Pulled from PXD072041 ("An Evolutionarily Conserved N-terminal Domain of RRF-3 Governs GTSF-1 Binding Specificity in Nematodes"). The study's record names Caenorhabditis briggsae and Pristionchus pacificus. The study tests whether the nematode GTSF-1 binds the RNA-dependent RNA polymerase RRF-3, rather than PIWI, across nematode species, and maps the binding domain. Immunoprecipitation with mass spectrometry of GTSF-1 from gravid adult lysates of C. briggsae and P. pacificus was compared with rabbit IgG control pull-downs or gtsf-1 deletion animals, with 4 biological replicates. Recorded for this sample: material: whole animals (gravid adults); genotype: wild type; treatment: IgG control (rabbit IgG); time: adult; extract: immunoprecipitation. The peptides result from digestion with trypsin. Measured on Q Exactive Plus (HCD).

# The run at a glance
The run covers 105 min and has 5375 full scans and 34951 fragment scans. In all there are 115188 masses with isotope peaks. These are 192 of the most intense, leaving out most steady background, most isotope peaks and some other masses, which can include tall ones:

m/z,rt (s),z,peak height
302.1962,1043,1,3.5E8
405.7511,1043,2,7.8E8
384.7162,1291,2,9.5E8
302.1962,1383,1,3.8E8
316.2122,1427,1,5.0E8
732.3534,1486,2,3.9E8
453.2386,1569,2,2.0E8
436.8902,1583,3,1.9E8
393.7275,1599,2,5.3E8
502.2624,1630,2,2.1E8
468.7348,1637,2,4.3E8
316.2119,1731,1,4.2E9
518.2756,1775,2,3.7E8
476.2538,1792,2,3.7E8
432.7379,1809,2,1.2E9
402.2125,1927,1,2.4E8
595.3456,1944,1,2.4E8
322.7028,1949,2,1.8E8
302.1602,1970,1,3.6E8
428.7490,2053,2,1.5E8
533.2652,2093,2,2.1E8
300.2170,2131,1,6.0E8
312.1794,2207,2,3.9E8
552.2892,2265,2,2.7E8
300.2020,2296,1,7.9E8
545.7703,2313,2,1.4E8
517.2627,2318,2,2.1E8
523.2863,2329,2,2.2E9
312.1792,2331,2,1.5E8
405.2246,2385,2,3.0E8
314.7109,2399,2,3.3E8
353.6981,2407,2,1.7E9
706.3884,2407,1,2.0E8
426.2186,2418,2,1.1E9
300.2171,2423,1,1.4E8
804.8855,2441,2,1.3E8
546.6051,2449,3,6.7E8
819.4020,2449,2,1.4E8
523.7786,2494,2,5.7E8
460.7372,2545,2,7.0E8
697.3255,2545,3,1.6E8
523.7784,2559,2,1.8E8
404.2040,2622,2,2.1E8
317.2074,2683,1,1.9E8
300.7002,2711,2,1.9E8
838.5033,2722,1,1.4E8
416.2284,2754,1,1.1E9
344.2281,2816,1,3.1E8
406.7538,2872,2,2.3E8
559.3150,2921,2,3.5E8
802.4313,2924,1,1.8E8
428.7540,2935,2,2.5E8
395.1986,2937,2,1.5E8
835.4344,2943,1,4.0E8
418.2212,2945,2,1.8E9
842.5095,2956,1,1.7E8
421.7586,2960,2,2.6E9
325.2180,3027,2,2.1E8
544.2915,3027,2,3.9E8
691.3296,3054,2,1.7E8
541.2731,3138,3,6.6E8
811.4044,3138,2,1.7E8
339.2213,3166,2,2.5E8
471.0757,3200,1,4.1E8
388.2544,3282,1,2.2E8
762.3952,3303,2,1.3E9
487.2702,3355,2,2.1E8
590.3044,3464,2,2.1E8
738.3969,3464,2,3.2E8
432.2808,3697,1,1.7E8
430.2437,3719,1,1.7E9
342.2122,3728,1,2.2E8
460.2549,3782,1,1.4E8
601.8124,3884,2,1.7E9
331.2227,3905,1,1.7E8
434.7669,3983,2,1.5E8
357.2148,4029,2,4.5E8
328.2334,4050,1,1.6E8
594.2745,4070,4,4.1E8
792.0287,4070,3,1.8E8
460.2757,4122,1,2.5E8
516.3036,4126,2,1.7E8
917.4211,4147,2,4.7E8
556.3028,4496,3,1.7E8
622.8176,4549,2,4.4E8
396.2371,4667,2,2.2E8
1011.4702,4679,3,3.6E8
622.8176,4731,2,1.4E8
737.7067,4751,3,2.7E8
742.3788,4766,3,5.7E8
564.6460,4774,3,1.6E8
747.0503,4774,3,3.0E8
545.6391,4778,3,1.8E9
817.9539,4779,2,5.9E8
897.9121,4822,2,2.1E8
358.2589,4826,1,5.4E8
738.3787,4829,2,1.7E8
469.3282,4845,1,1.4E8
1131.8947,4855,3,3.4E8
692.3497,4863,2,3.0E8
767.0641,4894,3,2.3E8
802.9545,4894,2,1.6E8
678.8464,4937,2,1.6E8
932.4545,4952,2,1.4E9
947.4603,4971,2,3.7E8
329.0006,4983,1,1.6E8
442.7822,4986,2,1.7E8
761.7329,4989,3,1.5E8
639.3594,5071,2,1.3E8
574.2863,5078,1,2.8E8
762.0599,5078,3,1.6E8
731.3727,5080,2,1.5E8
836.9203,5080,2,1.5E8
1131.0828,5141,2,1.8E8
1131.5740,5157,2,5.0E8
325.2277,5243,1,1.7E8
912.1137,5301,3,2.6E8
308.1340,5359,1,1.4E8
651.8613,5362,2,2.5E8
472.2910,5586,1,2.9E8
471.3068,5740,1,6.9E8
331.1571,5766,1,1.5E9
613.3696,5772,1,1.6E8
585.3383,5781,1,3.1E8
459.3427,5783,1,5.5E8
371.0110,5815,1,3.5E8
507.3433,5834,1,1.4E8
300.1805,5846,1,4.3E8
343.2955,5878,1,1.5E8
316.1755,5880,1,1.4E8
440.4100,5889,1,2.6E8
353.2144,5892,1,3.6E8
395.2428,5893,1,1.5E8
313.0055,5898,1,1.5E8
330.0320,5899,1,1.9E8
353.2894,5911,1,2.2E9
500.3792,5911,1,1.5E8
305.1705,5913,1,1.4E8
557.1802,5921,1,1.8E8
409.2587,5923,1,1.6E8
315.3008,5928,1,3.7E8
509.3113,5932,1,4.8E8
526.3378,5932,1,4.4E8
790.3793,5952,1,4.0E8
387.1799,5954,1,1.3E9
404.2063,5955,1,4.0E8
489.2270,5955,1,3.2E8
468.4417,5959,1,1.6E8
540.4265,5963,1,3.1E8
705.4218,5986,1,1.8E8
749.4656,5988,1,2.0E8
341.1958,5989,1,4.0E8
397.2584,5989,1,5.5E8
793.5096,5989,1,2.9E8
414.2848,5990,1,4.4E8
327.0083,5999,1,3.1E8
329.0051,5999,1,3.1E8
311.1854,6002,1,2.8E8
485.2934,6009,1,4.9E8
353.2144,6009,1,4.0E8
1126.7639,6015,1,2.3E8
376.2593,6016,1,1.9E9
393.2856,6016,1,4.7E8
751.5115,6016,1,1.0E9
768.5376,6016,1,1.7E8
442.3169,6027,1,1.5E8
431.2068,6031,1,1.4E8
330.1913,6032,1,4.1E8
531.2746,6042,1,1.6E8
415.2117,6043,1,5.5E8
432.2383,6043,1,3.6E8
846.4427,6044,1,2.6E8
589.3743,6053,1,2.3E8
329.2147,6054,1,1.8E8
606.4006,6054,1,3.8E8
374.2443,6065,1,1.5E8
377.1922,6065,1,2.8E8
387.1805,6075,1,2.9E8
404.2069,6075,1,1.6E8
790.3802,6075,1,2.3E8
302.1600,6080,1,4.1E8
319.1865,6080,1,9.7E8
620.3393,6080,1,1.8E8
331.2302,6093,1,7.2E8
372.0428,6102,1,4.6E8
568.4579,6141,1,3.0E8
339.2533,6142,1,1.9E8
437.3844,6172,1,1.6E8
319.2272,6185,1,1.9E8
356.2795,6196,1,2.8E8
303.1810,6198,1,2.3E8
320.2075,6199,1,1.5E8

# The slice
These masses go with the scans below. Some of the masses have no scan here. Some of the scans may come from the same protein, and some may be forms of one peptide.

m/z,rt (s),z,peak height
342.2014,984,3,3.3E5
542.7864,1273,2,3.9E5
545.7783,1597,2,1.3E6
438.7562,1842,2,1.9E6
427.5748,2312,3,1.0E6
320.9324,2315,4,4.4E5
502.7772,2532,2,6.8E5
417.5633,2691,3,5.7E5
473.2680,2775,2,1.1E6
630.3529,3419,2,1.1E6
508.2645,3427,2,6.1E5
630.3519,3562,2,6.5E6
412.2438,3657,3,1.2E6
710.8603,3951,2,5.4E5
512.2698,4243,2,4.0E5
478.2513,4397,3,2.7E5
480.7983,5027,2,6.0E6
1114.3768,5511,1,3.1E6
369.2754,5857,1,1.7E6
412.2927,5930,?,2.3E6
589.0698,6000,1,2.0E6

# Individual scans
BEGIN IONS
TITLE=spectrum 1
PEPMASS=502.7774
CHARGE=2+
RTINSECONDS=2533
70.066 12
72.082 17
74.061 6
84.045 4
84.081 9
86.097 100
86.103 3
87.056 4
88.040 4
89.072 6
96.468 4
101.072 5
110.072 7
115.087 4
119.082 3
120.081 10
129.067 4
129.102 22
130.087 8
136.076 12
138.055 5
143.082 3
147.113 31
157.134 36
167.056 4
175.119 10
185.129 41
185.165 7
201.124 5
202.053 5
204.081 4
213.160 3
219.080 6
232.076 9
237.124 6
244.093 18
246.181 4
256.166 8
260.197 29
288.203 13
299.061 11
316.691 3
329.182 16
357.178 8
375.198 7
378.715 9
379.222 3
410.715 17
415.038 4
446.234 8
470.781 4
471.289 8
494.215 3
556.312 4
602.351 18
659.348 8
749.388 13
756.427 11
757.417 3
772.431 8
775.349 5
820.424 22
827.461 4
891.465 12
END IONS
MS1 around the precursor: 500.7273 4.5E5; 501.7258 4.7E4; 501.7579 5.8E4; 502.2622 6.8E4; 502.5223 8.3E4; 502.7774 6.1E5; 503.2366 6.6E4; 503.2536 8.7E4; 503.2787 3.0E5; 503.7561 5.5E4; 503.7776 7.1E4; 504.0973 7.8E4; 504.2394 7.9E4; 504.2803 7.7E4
Peak labels:
  147.113 y(1)
  246.181 y(2)
  602.351 y(6)
  749.388 y(7)
  375.198 y(7)(2+)
  820.424 y(8)
  410.715 y(8)(2+)
  891.465 y(9)
  446.234 y(9)(2+)
  185.129 b(2)
  256.166 b(3)
  129.102 y(1)-H2O
  130.087 y(1)-NH3
  756.427 y(8)-CH4SO
  378.715 y(8)-CH4SO(2+)
  827.461 y(9)-CH4SO
  157.134 a(2)
  470.781 precursor-CH4SO(2+)
  115.087 internal AA-CO
  143.082 internal AA
  219.080 internal AM(+15.99)
  357.178 internal VDAA
  72.082 imm(V)
  84.081 imm(K-NH3)
  86.097 imm(L/I)
  88.040 imm(D)
Match: LAAM(+15.99)VDAAVK - confident

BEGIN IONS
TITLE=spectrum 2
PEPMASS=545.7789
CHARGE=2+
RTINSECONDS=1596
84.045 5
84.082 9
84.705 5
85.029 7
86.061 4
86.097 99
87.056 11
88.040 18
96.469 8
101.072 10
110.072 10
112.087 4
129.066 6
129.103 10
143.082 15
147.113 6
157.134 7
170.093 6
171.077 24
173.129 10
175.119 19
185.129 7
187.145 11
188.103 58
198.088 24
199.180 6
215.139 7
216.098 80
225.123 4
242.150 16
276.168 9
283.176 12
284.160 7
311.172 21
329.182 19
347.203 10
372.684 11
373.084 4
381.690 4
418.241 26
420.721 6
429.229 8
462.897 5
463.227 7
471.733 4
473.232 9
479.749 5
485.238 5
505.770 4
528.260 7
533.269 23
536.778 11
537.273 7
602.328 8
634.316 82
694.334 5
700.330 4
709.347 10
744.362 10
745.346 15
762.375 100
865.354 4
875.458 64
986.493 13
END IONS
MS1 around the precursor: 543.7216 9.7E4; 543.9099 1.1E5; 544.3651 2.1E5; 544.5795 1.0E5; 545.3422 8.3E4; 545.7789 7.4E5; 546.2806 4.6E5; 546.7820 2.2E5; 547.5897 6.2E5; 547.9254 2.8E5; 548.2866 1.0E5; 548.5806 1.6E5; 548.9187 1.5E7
Peak labels:
  175.119 y(1)
  276.168 y(2)
  347.203 y(3)
  418.241 y(4)
  533.269 y(5)
  634.316 y(6)
  762.375 y(7)
  381.690 y(7)(2+)
  875.458 y(8)
  216.098 b(2)
  329.182 b(3)
  745.346 y(7)-NH3
  372.684 y(7)-H2O(2+)
  429.229 y(8)-H2O(2+)
  479.749 y(9)-H2O(2+)
  198.088 b(2)-H2O
  311.172 b(3)-H2O
  87.056 a(1)
  188.103 a(2)
  536.778 precursor-H2O(2+)
  143.082 internal AA
  187.145 internal TL-CO
  215.139 internal TL
  242.150 internal LQ
  84.045 imm(Q-NH3)
  86.097 imm(L/I)
  88.040 imm(D)
  101.072 imm(Q)
  112.087 imm(R-NH3)
Match: NTLQTDAATR - confident

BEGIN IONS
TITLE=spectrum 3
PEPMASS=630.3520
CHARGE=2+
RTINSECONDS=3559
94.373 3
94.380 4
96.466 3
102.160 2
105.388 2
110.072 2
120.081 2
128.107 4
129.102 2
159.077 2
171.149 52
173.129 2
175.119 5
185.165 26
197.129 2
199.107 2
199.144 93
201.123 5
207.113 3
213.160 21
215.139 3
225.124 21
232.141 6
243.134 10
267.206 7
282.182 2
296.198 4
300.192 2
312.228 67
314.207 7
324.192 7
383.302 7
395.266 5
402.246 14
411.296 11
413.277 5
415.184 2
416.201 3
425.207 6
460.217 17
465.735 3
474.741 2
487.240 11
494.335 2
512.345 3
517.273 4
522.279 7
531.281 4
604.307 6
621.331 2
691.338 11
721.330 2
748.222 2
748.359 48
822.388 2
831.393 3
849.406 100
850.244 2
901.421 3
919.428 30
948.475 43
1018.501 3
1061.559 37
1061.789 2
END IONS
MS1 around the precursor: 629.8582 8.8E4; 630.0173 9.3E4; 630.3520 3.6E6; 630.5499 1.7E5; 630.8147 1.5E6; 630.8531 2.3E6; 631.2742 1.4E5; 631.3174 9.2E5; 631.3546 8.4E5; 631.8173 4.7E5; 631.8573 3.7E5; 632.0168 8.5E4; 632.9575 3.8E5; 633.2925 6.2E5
Peak labels:
  175.119 y(1)
  232.141 y(2)
  402.246 y(4)
  517.273 y(5)
  604.307 y(6)
  691.338 y(7)
  748.359 y(8)
  849.406 y(9)
  425.207 y(9)(2+)
  948.475 y(10)
  474.741 y(10)(2+)
  1061.559 y(11)
  531.281 y(11)(2+)
  199.144 b(2)
  312.228 b(3)
  411.296 b(4)
  512.345 b(5)
  831.393 y(9)-H2O
  416.201 y(9)-H2O(2+)
  465.735 y(10)-H2O(2+)
  522.279 y(11)-H2O(2+)
  494.335 b(5)-H2O
  171.149 a(2)
  383.302 a(4)
  159.077 internal TG
  173.129 internal VT-CO
  185.165 internal VI-CO
  201.123 internal VT
  213.160 internal VI
  296.198 internal IVT-H2O
  314.207 internal IVT
  413.277 internal VIVT
Match: VVIVTGSSN(+0.98)GIGR - confident

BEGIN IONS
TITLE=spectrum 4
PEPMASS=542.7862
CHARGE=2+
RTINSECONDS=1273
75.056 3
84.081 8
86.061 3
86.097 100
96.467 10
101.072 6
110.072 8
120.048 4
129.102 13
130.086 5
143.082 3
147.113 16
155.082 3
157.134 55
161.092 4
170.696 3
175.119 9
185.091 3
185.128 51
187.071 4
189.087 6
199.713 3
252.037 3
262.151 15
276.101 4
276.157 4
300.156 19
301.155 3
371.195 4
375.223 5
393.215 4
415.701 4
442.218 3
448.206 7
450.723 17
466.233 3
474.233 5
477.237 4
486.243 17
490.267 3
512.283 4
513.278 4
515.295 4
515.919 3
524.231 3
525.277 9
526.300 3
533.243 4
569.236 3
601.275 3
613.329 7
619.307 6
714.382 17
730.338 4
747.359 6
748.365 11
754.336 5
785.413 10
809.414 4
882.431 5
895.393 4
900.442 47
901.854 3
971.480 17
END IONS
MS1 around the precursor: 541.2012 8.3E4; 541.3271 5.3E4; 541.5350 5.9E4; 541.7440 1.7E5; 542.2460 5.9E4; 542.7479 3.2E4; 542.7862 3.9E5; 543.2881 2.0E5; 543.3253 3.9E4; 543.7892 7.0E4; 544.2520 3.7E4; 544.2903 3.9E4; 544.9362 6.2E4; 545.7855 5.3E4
Peak labels:
  147.113 y(1)
  276.157 y(2)
  375.223 y(3)
  512.283 y(4)
  613.329 y(5)
  714.382 y(6)
  785.413 y(7)
  393.215 y(7)(2+)
  900.442 y(8)
  450.723 y(8)(2+)
  971.480 y(9)
  486.243 y(9)(2+)
  185.128 b(2)
  300.156 b(3)
  371.195 b(4)
  809.414 b(8)
  129.102 y(1)-H2O
  130.086 y(1)-NH3
  882.431 y(8)-H2O
  477.237 y(9)-H2O(2+)
  157.134 a(2)
  187.071 internal AD
  84.081 imm(K-NH3)
  86.097 imm(L/I)
  110.072 imm(H)
Match: LADATTHVEK - confident

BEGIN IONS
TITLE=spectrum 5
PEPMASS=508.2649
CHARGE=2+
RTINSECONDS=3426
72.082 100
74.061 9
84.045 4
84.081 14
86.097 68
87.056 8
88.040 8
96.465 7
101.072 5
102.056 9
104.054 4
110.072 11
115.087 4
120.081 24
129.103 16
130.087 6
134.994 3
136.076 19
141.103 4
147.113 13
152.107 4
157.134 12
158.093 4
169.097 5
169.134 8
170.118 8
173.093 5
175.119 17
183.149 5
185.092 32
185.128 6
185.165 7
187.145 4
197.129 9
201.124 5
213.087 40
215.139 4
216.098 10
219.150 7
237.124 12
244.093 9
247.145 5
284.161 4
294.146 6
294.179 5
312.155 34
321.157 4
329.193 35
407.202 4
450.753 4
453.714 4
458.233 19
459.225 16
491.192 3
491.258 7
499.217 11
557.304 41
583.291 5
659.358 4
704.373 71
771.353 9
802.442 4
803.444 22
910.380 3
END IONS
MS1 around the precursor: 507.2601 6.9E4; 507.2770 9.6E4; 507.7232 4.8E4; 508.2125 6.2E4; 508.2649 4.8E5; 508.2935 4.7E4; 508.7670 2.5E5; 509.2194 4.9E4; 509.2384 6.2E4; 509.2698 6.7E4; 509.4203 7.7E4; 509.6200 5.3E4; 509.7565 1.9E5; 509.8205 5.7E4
Peak labels:
  175.119 y(1)
  329.193 y(3)
  458.233 y(4)
  557.304 y(5)
  704.373 y(6)
  803.444 y(7)
  450.753 y(8)(2+)
  213.087 b(2)
  312.155 b(3)
  459.225 b(4)
  158.093 y(1)-NH3
  294.146 b(3)-H2O
  88.040 a(1)
  185.092 a(2)
  284.161 a(3)
  169.134 internal PV-CO
  197.129 internal PV
  219.150 internal VF-CO
  247.145 internal VF
  72.082 imm(V)
  84.045 imm(E-H2O)
  102.056 imm(E)
  120.081 imm(F)
Match: DPVFVEPGR - confident

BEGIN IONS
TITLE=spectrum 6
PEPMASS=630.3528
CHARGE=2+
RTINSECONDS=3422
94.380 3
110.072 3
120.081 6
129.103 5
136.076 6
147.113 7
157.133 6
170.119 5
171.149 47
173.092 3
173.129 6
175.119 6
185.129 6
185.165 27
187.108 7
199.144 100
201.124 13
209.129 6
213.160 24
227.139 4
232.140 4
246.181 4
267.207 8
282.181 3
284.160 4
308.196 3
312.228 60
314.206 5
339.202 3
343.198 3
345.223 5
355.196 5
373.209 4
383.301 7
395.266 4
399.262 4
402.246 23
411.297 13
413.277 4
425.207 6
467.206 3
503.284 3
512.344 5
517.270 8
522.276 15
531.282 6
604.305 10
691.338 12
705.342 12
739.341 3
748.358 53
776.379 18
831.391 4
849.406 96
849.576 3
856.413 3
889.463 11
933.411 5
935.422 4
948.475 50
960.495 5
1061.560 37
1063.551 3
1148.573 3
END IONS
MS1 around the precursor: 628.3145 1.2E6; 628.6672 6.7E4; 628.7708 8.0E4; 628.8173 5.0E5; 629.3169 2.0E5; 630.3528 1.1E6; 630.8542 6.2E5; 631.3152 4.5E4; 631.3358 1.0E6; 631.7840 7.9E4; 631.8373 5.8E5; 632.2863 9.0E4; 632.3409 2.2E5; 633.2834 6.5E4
The same precursor as scan 3, but 2 min earlier. Shared peaks include that scan's y(6), y(7), y(8), y(9), y(9)(2+), y(10), y(11) and y(11)(2+).
Peak labels:
  175.119 y(1)
  232.140 y(2)
  345.223 y(3)
  402.246 y(4)
  517.270 y(5)
  604.305 y(6)
  691.338 y(7)
  748.358 y(8)
  849.406 y(9)
  425.207 y(9)(2+)
  948.475 y(10)
  1061.560 y(11)
  531.282 y(11)(2+)
  199.144 b(2)
  312.228 b(3)
  411.297 b(4)
  512.344 b(5)
  831.391 y(9)-H2O
  522.276 y(11)-H2O(2+)
  171.149 a(2)
  383.301 a(4)
  173.129 internal VT-CO
  185.165 internal VI-CO
  201.124 internal VT
  213.160 internal VI
  314.206 internal IVT
  413.277 internal VIVT
Match: VVIVTGSSN(+0.98)GIGR - confident

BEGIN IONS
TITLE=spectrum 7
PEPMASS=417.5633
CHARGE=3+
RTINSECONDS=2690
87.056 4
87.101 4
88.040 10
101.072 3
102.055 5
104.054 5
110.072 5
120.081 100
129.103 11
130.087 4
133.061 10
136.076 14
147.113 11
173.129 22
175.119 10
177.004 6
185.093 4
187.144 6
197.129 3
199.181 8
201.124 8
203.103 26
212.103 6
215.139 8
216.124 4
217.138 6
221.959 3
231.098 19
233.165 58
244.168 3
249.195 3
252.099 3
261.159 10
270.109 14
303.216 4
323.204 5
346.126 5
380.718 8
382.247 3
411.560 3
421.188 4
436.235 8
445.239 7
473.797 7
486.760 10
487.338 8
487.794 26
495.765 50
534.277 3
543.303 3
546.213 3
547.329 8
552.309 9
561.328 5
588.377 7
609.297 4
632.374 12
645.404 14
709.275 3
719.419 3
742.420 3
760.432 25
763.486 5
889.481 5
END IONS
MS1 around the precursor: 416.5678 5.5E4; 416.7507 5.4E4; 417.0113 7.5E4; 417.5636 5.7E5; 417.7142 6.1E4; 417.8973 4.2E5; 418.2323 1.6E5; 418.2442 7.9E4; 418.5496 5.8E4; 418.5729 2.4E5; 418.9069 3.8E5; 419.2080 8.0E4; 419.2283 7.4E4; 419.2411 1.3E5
Peak labels:
  147.113 y(1)
  303.216 y(2)
  487.338 y(4)
  244.168 y(4)(2+)
  588.377 y(5)
  645.404 y(6)
  323.204 y(6)(2+)
  760.432 y(7)
  380.718 y(7)(2+)
  889.481 y(8)
  445.239 y(8)(2+)
  495.765 y(9)(2+)
  552.309 y(10)(2+)
  261.159 b(2)
  129.103 y(1)-H2O
  130.087 y(1)-NH3
  742.420 y(7)-H2O
  436.235 y(8)-H2O(2+)
  486.760 y(9)-H2O(2+)
  543.303 y(10)-H2O(2+)
  233.165 a(2)
  411.560 precursor-H2O(3+)
  187.144 internal IT-CO
  197.129 internal IT-H2O
  203.103 internal TE-CO
  215.139 internal IT
  231.098 internal TE
  346.126 internal TED
  88.040 imm(D)
  102.055 imm(E)
  120.081 imm(F)
Match: FITEDGTALRK - confident

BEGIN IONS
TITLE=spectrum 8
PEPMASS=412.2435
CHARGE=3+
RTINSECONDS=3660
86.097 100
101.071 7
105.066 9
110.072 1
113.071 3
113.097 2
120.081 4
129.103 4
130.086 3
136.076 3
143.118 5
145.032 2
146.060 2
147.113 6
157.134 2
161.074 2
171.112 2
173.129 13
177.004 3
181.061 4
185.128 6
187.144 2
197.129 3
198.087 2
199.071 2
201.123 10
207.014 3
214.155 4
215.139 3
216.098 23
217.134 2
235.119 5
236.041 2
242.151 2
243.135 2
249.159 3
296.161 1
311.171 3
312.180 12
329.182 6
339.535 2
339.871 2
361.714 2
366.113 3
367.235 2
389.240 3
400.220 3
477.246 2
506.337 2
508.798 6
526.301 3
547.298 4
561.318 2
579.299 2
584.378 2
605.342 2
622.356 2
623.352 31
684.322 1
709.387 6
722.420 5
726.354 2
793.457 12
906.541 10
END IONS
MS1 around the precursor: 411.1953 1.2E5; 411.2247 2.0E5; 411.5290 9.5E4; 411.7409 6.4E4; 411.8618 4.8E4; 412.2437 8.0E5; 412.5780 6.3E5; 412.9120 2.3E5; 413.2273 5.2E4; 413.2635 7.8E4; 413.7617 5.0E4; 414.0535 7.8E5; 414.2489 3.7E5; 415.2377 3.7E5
Peak labels:
  147.113 y(1)
  389.240 y(3)
  526.301 y(4)
  623.352 y(5)
  312.180 y(5)(2+)
  722.420 y(6)
  361.714 y(6)(2+)
  793.457 y(7)
  906.541 y(8)
  561.318 y(10)(2+)
  201.123 b(2)
  329.182 b(3)
  129.103 y(1)-H2O
  130.086 y(1)-NH3
  605.342 y(5)-H2O
  508.798 y(9)-H2O(2+)
  311.171 b(3)-H2O
  173.129 a(2)
  143.118 internal AV-CO
  157.134 internal LA-CO
  171.112 internal AV
  185.128 internal LA
  197.129 internal VP
  198.087 internal SQ-H2O
  214.155 internal QL-CO
  215.139 internal LE-CO
  216.098 internal SQ
  235.119 internal PH
  242.151 internal QL
  243.135 internal LE
  400.220 internal SQLA
  477.246 internal PHLE
  86.097 imm(L/I)
  101.071 imm(Q)
  110.072 imm(H)
Match: LSQLAVPHLEK - tentative or ISQLAVPHLEK - tentative
The sequence fits with Ile and with Leu.

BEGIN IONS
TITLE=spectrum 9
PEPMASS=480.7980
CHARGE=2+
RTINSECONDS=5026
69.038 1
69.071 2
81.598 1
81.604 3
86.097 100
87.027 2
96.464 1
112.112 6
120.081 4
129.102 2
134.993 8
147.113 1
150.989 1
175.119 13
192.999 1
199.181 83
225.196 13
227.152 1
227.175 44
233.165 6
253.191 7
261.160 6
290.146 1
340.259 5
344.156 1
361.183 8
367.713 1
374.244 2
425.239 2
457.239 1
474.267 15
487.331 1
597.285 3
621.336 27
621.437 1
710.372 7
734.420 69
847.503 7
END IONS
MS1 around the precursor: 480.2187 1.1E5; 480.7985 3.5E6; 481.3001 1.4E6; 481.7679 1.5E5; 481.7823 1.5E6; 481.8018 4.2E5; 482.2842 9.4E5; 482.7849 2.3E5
Peak labels:
  175.119 y(1)
  290.146 y(2)
  361.183 y(3)
  474.267 y(4)
  621.336 y(5)
  734.420 y(6)
  367.713 y(6)(2+)
  847.503 y(7)
  227.175 b(2)
  340.259 b(3)
  487.331 b(4)
  344.156 y(3)-NH3
  457.239 y(4)-NH3
  199.181 a(2)
  233.165 internal LF-CO
  261.160 internal LF
  374.244 internal ILF
  86.097 imm(L/I)
  120.081 imm(F)
Match: LILFLADR - tentative or IILFLADR - tentative
The sequence fits with Ile and with Leu.

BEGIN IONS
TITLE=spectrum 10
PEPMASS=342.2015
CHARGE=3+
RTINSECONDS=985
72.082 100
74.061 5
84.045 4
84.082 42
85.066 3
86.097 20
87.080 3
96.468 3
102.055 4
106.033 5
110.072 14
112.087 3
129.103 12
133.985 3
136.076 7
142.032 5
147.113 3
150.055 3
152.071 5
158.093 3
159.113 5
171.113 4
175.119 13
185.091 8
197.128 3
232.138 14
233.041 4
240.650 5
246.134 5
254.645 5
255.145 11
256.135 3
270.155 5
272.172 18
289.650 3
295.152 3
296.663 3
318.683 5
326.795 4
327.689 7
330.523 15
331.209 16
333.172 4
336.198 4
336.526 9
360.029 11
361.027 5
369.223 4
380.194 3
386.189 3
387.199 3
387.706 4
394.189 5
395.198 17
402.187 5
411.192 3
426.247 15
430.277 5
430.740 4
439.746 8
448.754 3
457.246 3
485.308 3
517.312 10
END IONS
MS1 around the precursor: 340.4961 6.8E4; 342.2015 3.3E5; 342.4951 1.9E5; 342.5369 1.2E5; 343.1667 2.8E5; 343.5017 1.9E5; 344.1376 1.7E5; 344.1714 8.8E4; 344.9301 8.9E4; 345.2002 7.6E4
Peak labels:
  175.119 y(1)
  232.138 y(2)
  331.209 y(3)
  430.277 y(4)
  517.312 y(5)
  327.689 y(6)(2+)
  448.754 y(8)(2+)
  254.645 b(4)(2+)
  158.093 y(1)-NH3
  318.683 y(6)-H2O(2+)
  439.746 y(8)-H2O(2+)
  246.134 b(4)-NH3(2+)
  289.650 b(5)-NH3(2+)
  336.198 precursor-H2O(3+)
  336.526 precursor-NH3(3+)
  380.194 internal EIH
  72.082 imm(V)
  84.045 imm(E-H2O)
  84.082 imm(K-NH3)
  86.097 imm(L/I)
  102.055 imm(E)
  110.072 imm(H)
  112.087 imm(R-NH3)
Match: KEIHSVVGR - confident

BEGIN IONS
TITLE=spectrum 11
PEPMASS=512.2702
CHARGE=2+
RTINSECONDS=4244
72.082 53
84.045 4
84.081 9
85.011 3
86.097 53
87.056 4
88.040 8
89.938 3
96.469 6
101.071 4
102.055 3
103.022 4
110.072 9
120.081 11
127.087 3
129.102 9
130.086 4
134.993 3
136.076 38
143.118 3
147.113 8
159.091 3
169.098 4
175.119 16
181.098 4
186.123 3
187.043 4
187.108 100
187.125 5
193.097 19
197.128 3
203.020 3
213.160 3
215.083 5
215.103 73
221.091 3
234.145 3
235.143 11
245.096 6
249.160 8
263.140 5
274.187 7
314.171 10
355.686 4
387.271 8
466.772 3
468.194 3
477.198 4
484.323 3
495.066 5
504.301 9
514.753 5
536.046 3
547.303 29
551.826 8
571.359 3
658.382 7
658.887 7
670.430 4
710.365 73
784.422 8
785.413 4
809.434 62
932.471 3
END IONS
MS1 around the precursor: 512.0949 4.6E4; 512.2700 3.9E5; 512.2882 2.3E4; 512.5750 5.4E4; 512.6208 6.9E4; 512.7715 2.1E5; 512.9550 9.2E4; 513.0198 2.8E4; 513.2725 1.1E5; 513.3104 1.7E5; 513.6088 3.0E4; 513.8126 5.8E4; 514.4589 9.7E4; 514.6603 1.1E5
Peak labels:
  175.119 y(1)
  274.187 y(2)
  387.271 y(3)
  547.303 y(4)
  710.365 y(5)
  355.686 y(5)(2+)
  809.434 y(6)
  215.103 b(2)
  314.171 b(3)
  88.040 a(1)
  187.108 a(2)
  213.160 internal LV
  235.143 internal VY-CO
  263.140 internal VY
  72.082 imm(V)
  86.097 imm(L/I)
  136.076 imm(Y)
Match: DVVYC(+57.02)LVR - confident

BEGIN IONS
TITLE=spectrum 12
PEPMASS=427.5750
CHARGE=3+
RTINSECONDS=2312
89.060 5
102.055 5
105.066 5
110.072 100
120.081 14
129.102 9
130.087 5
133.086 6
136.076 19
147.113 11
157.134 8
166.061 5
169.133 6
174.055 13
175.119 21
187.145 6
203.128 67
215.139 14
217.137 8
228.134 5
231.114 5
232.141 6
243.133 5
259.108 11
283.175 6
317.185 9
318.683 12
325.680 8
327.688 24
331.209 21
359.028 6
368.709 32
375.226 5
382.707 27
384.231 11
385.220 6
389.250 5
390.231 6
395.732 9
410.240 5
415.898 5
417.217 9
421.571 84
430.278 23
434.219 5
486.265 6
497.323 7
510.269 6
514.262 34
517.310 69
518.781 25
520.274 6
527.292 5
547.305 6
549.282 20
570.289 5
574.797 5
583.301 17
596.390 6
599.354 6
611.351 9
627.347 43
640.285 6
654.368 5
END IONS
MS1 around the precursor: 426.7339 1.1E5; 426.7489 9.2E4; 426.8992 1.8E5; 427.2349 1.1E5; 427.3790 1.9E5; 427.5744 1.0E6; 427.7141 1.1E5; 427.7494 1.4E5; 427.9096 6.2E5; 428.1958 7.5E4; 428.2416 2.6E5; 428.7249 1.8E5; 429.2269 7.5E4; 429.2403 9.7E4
Peak labels:
  175.119 y(1)
  232.141 y(2)
  331.209 y(3)
  430.278 y(4)
  517.310 y(5)
  654.368 y(6)
  327.688 y(6)(2+)
  384.231 y(7)(2+)
  385.220 b(3)
  514.262 b(4)
  627.347 b(5)
  382.707 b(6)(2+)
  318.683 y(6)-H2O(2+)
  375.226 y(7)-H2O(2+)
  417.217 b(7)-H2O(2+)
  486.265 a(4)
  599.354 a(5)
  421.571 precursor-H2O(3+)
  215.139 internal EI-CO
  243.133 internal EI
  102.055 imm(E)
  110.072 imm(H)
Match: LRDEIHSVVGR - confident

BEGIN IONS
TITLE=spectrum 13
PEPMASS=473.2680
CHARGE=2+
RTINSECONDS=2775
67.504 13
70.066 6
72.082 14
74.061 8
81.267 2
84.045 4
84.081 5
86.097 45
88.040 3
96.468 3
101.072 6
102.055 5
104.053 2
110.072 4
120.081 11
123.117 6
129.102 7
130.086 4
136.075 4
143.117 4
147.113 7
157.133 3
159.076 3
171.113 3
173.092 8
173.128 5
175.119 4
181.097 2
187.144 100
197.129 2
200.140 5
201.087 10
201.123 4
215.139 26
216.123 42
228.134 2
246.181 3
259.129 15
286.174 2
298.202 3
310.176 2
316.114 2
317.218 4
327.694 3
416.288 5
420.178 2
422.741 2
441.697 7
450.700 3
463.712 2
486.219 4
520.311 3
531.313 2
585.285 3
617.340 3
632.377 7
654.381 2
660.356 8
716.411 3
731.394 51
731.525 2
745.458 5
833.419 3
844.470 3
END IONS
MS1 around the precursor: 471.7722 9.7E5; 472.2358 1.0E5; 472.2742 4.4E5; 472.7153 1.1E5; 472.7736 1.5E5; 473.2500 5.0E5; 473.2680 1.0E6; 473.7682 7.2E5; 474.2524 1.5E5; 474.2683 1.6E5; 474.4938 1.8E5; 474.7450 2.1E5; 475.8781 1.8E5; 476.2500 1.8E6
Peak labels:
  147.113 y(1)
  246.181 y(2)
  317.218 y(3)
  416.288 y(4)
  531.313 y(5)
  660.356 y(6)
  731.394 y(7)
  844.470 y(8)
  422.741 y(8)(2+)
  215.139 b(2)
  286.174 b(3)
  129.102 y(1)-H2O
  130.086 y(1)-NH3
  197.129 b(2)-H2O
  74.061 a(1)
  187.144 a(2)
  143.117 internal VA-CO
  171.113 internal VA
  173.092 internal AE-CO
  201.087 internal AE
  316.114 internal AED
  72.082 imm(V)
  84.045 imm(E-H2O)
  84.081 imm(K-NH3)
  86.097 imm(L/I)
  88.040 imm(D)
  102.055 imm(E)
Match: TLAEDVAVK - confident

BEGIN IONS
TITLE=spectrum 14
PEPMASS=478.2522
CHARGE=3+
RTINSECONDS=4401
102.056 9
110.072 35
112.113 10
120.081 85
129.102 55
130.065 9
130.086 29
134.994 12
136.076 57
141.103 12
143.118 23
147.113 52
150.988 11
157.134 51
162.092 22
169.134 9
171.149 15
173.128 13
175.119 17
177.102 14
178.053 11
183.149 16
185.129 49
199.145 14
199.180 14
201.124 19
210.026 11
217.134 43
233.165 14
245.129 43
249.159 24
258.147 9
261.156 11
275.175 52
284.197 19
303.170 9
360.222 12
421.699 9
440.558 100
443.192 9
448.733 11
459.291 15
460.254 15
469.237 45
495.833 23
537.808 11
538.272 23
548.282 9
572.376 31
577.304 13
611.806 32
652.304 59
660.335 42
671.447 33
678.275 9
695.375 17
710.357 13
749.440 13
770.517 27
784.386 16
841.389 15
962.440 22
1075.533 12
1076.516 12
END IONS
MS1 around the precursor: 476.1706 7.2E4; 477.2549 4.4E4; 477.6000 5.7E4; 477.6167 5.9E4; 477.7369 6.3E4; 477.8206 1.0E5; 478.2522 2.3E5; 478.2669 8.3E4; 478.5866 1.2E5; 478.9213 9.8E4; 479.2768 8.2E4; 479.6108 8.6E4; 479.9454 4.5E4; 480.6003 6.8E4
Peak labels:
  147.113 y(1)
  275.175 y(2)
  548.282 y(4)
  962.440 y(7)
  1075.533 y(8)
  538.272 y(8)(2+)
  611.806 y(9)(2+)
  660.335 y(10)(2+)
  440.558 y(10)(3+)
  129.102 y(1)-H2O
  130.086 y(1)-NH3
  258.147 y(2)-NH3
  183.149 a(2)
  110.072 imm(H)
  120.081 imm(F)
  136.076 imm(Y)
Match: IPFINYHC(+57.02)LQK - confident

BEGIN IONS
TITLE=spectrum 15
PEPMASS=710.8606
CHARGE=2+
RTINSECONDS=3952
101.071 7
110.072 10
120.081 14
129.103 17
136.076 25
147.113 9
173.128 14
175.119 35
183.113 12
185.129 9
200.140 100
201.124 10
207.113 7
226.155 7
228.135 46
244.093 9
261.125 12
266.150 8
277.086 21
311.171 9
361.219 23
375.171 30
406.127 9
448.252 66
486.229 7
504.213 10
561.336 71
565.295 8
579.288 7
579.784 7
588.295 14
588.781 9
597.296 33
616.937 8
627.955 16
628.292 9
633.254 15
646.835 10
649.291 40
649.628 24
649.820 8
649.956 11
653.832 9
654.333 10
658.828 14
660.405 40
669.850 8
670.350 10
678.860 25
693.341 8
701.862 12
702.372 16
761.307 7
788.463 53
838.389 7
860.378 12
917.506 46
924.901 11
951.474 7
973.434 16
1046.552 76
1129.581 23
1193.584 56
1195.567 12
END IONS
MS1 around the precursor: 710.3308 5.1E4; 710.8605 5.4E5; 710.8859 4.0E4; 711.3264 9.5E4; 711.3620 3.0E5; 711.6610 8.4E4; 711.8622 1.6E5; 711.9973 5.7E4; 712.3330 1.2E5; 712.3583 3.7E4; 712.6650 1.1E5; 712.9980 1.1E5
Peak labels:
  175.119 y(1)
  361.219 y(3)
  448.252 y(4)
  561.336 y(5)
  660.405 y(6)
  788.463 y(7)
  917.506 y(8)
  1046.552 y(9)
  1193.584 y(10)
  597.296 y(10)(2+)
  653.832 y(11)(2+)
  228.135 b(2)
  375.171 b(3)
  504.213 b(4)
  633.254 b(5)
  761.307 b(6)
  860.378 b(7)
  1129.581 y(10)-CH4SO
  565.295 y(10)-CH4SO(2+)
  588.295 y(10)-H2O(2+)
  588.781 y(10)-NH3(2+)
  311.171 b(3)-CH4SO
  200.140 a(2)
  678.860 precursor-CH4SO(2+)
  173.128 internal LS-CO
  183.113 internal LS-H2O
  201.124 internal LS
  261.125 internal IM(+15.99)
  277.086 internal M(+15.99)E
  406.127 internal M(+15.99)EE
  101.071 imm(Q)
  654.333 y(11)(2+)+i
Match: NIM(+15.99)EEQVLSSVR - tentative or NLM(+15.99)EEQVLSSVR - tentative
The sequence fits with Ile and with Leu.

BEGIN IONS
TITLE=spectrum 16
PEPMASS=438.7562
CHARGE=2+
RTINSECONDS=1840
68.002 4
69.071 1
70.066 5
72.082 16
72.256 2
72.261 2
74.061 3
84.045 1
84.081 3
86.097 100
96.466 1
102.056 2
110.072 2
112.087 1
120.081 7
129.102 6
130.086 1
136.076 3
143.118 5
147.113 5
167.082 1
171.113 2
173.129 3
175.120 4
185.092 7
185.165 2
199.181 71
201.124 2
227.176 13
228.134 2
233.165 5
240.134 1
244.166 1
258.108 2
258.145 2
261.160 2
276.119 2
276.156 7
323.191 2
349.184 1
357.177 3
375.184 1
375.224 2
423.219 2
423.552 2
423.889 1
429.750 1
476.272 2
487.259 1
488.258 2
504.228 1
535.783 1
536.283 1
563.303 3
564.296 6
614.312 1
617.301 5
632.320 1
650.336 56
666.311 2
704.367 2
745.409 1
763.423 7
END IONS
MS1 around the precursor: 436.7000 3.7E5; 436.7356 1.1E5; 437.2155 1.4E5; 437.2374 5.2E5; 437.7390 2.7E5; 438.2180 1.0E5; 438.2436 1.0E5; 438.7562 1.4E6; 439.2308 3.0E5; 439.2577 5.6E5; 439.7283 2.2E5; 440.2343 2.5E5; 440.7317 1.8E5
Peak labels:
  147.113 y(1)
  276.156 y(2)
  375.224 y(3)
  476.272 y(4)
  563.303 y(5)
  650.336 y(6)
  763.423 y(7)
  227.176 b(2)
  129.102 y(1)-H2O
  130.086 y(1)-NH3
  258.145 y(2)-H2O
  632.320 y(6)-H2O
  745.409 y(7)-H2O
  199.181 a(2)
  429.750 precursor-H2O(2+)
  173.129 internal IS-CO
  201.124 internal IS
  258.108 internal SST-H2O
  276.119 internal SST
  72.082 imm(V)
  74.061 imm(T)
  84.045 imm(E-H2O)
  84.081 imm(K-NH3)
  86.097 imm(L/I)
  102.056 imm(E)
Match: LISSTVEK - confident

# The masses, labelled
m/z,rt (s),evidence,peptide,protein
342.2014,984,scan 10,KEIHSVVGR,Dehydrogenase (A0A2A6C345)
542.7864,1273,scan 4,LADATTHVEK,Exportin-2 (A0A2A6BEN4)
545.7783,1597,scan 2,NTLQTDAATR,Exportin-2 (A0A2A6BEN4)
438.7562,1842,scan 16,LISSTVEK,Dehydrogenase (A0A2A6C345)
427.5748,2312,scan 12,LRDEIHSVVGR,Dehydrogenase (A0A2A6C345)
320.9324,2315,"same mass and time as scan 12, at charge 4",LRDEIHSVVGR,Dehydrogenase (A0A2A6C345)
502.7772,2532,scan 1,LAAM(+15.99)VDAAVK,Exportin-2 (A0A2A6BEN4)
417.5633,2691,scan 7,FITEDGTALRK,Dehydrogenase (A0A2A6C345)
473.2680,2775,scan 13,TLAEDVAVK,Exportin-2 (A0A2A6BEN4)
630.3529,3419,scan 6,VVIVTGSSN(+0.98)GIGR,Dehydrogenase (A0A2A6C345)
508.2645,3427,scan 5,DPVFVEPGR,Dehydrogenase (A0A2A6C345)
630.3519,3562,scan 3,VVIVTGSSN(+0.98)GIGR,Dehydrogenase (A0A2A6C345)
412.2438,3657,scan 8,LSQLAVPHLEK (I or L uncertain),Dehydrogenase (A0A2A6C345)
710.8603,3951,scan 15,NIM(+15.99)EEQVLSSVR (I or L uncertain),Dehydrogenase (A0A2A6C345)
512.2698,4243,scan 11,DVVYC(+57.02)LVR,Exportin-2 (A0A2A6BEN4)
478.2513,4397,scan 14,IPFINYHC(+57.02)LQK,Dehydrogenase (A0A2A6C345)
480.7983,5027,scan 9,LILFLADR (I or L uncertain),Dehydrogenase (A0A2A6C345)
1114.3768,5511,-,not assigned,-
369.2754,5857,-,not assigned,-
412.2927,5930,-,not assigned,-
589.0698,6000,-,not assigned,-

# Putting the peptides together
- Scans 1, 2, 4, 11 and 13: 5 peptides of Exportin-2 (WBGene00103193, A0A2A6BEN4, Pristionchus pacificus). These scans cover residues 12-21, 338-346, 421-428, 589-598 and 821-830 of its 948 residues.
- Scans 3, 5, 6, 7, 8, 9, 10, 12, 14, 15 and 16: 10 peptides of Dehydrogenase (WBGene00105025, A0A2A6C345, Pristionchus pacificus). These scans cover residues 194-204, 293-301, 366-374, 611-622, 795-805, 884-894, 1216-1223, 1278-1290, 1353-1360 and 1630-1640 of its 2024 residues.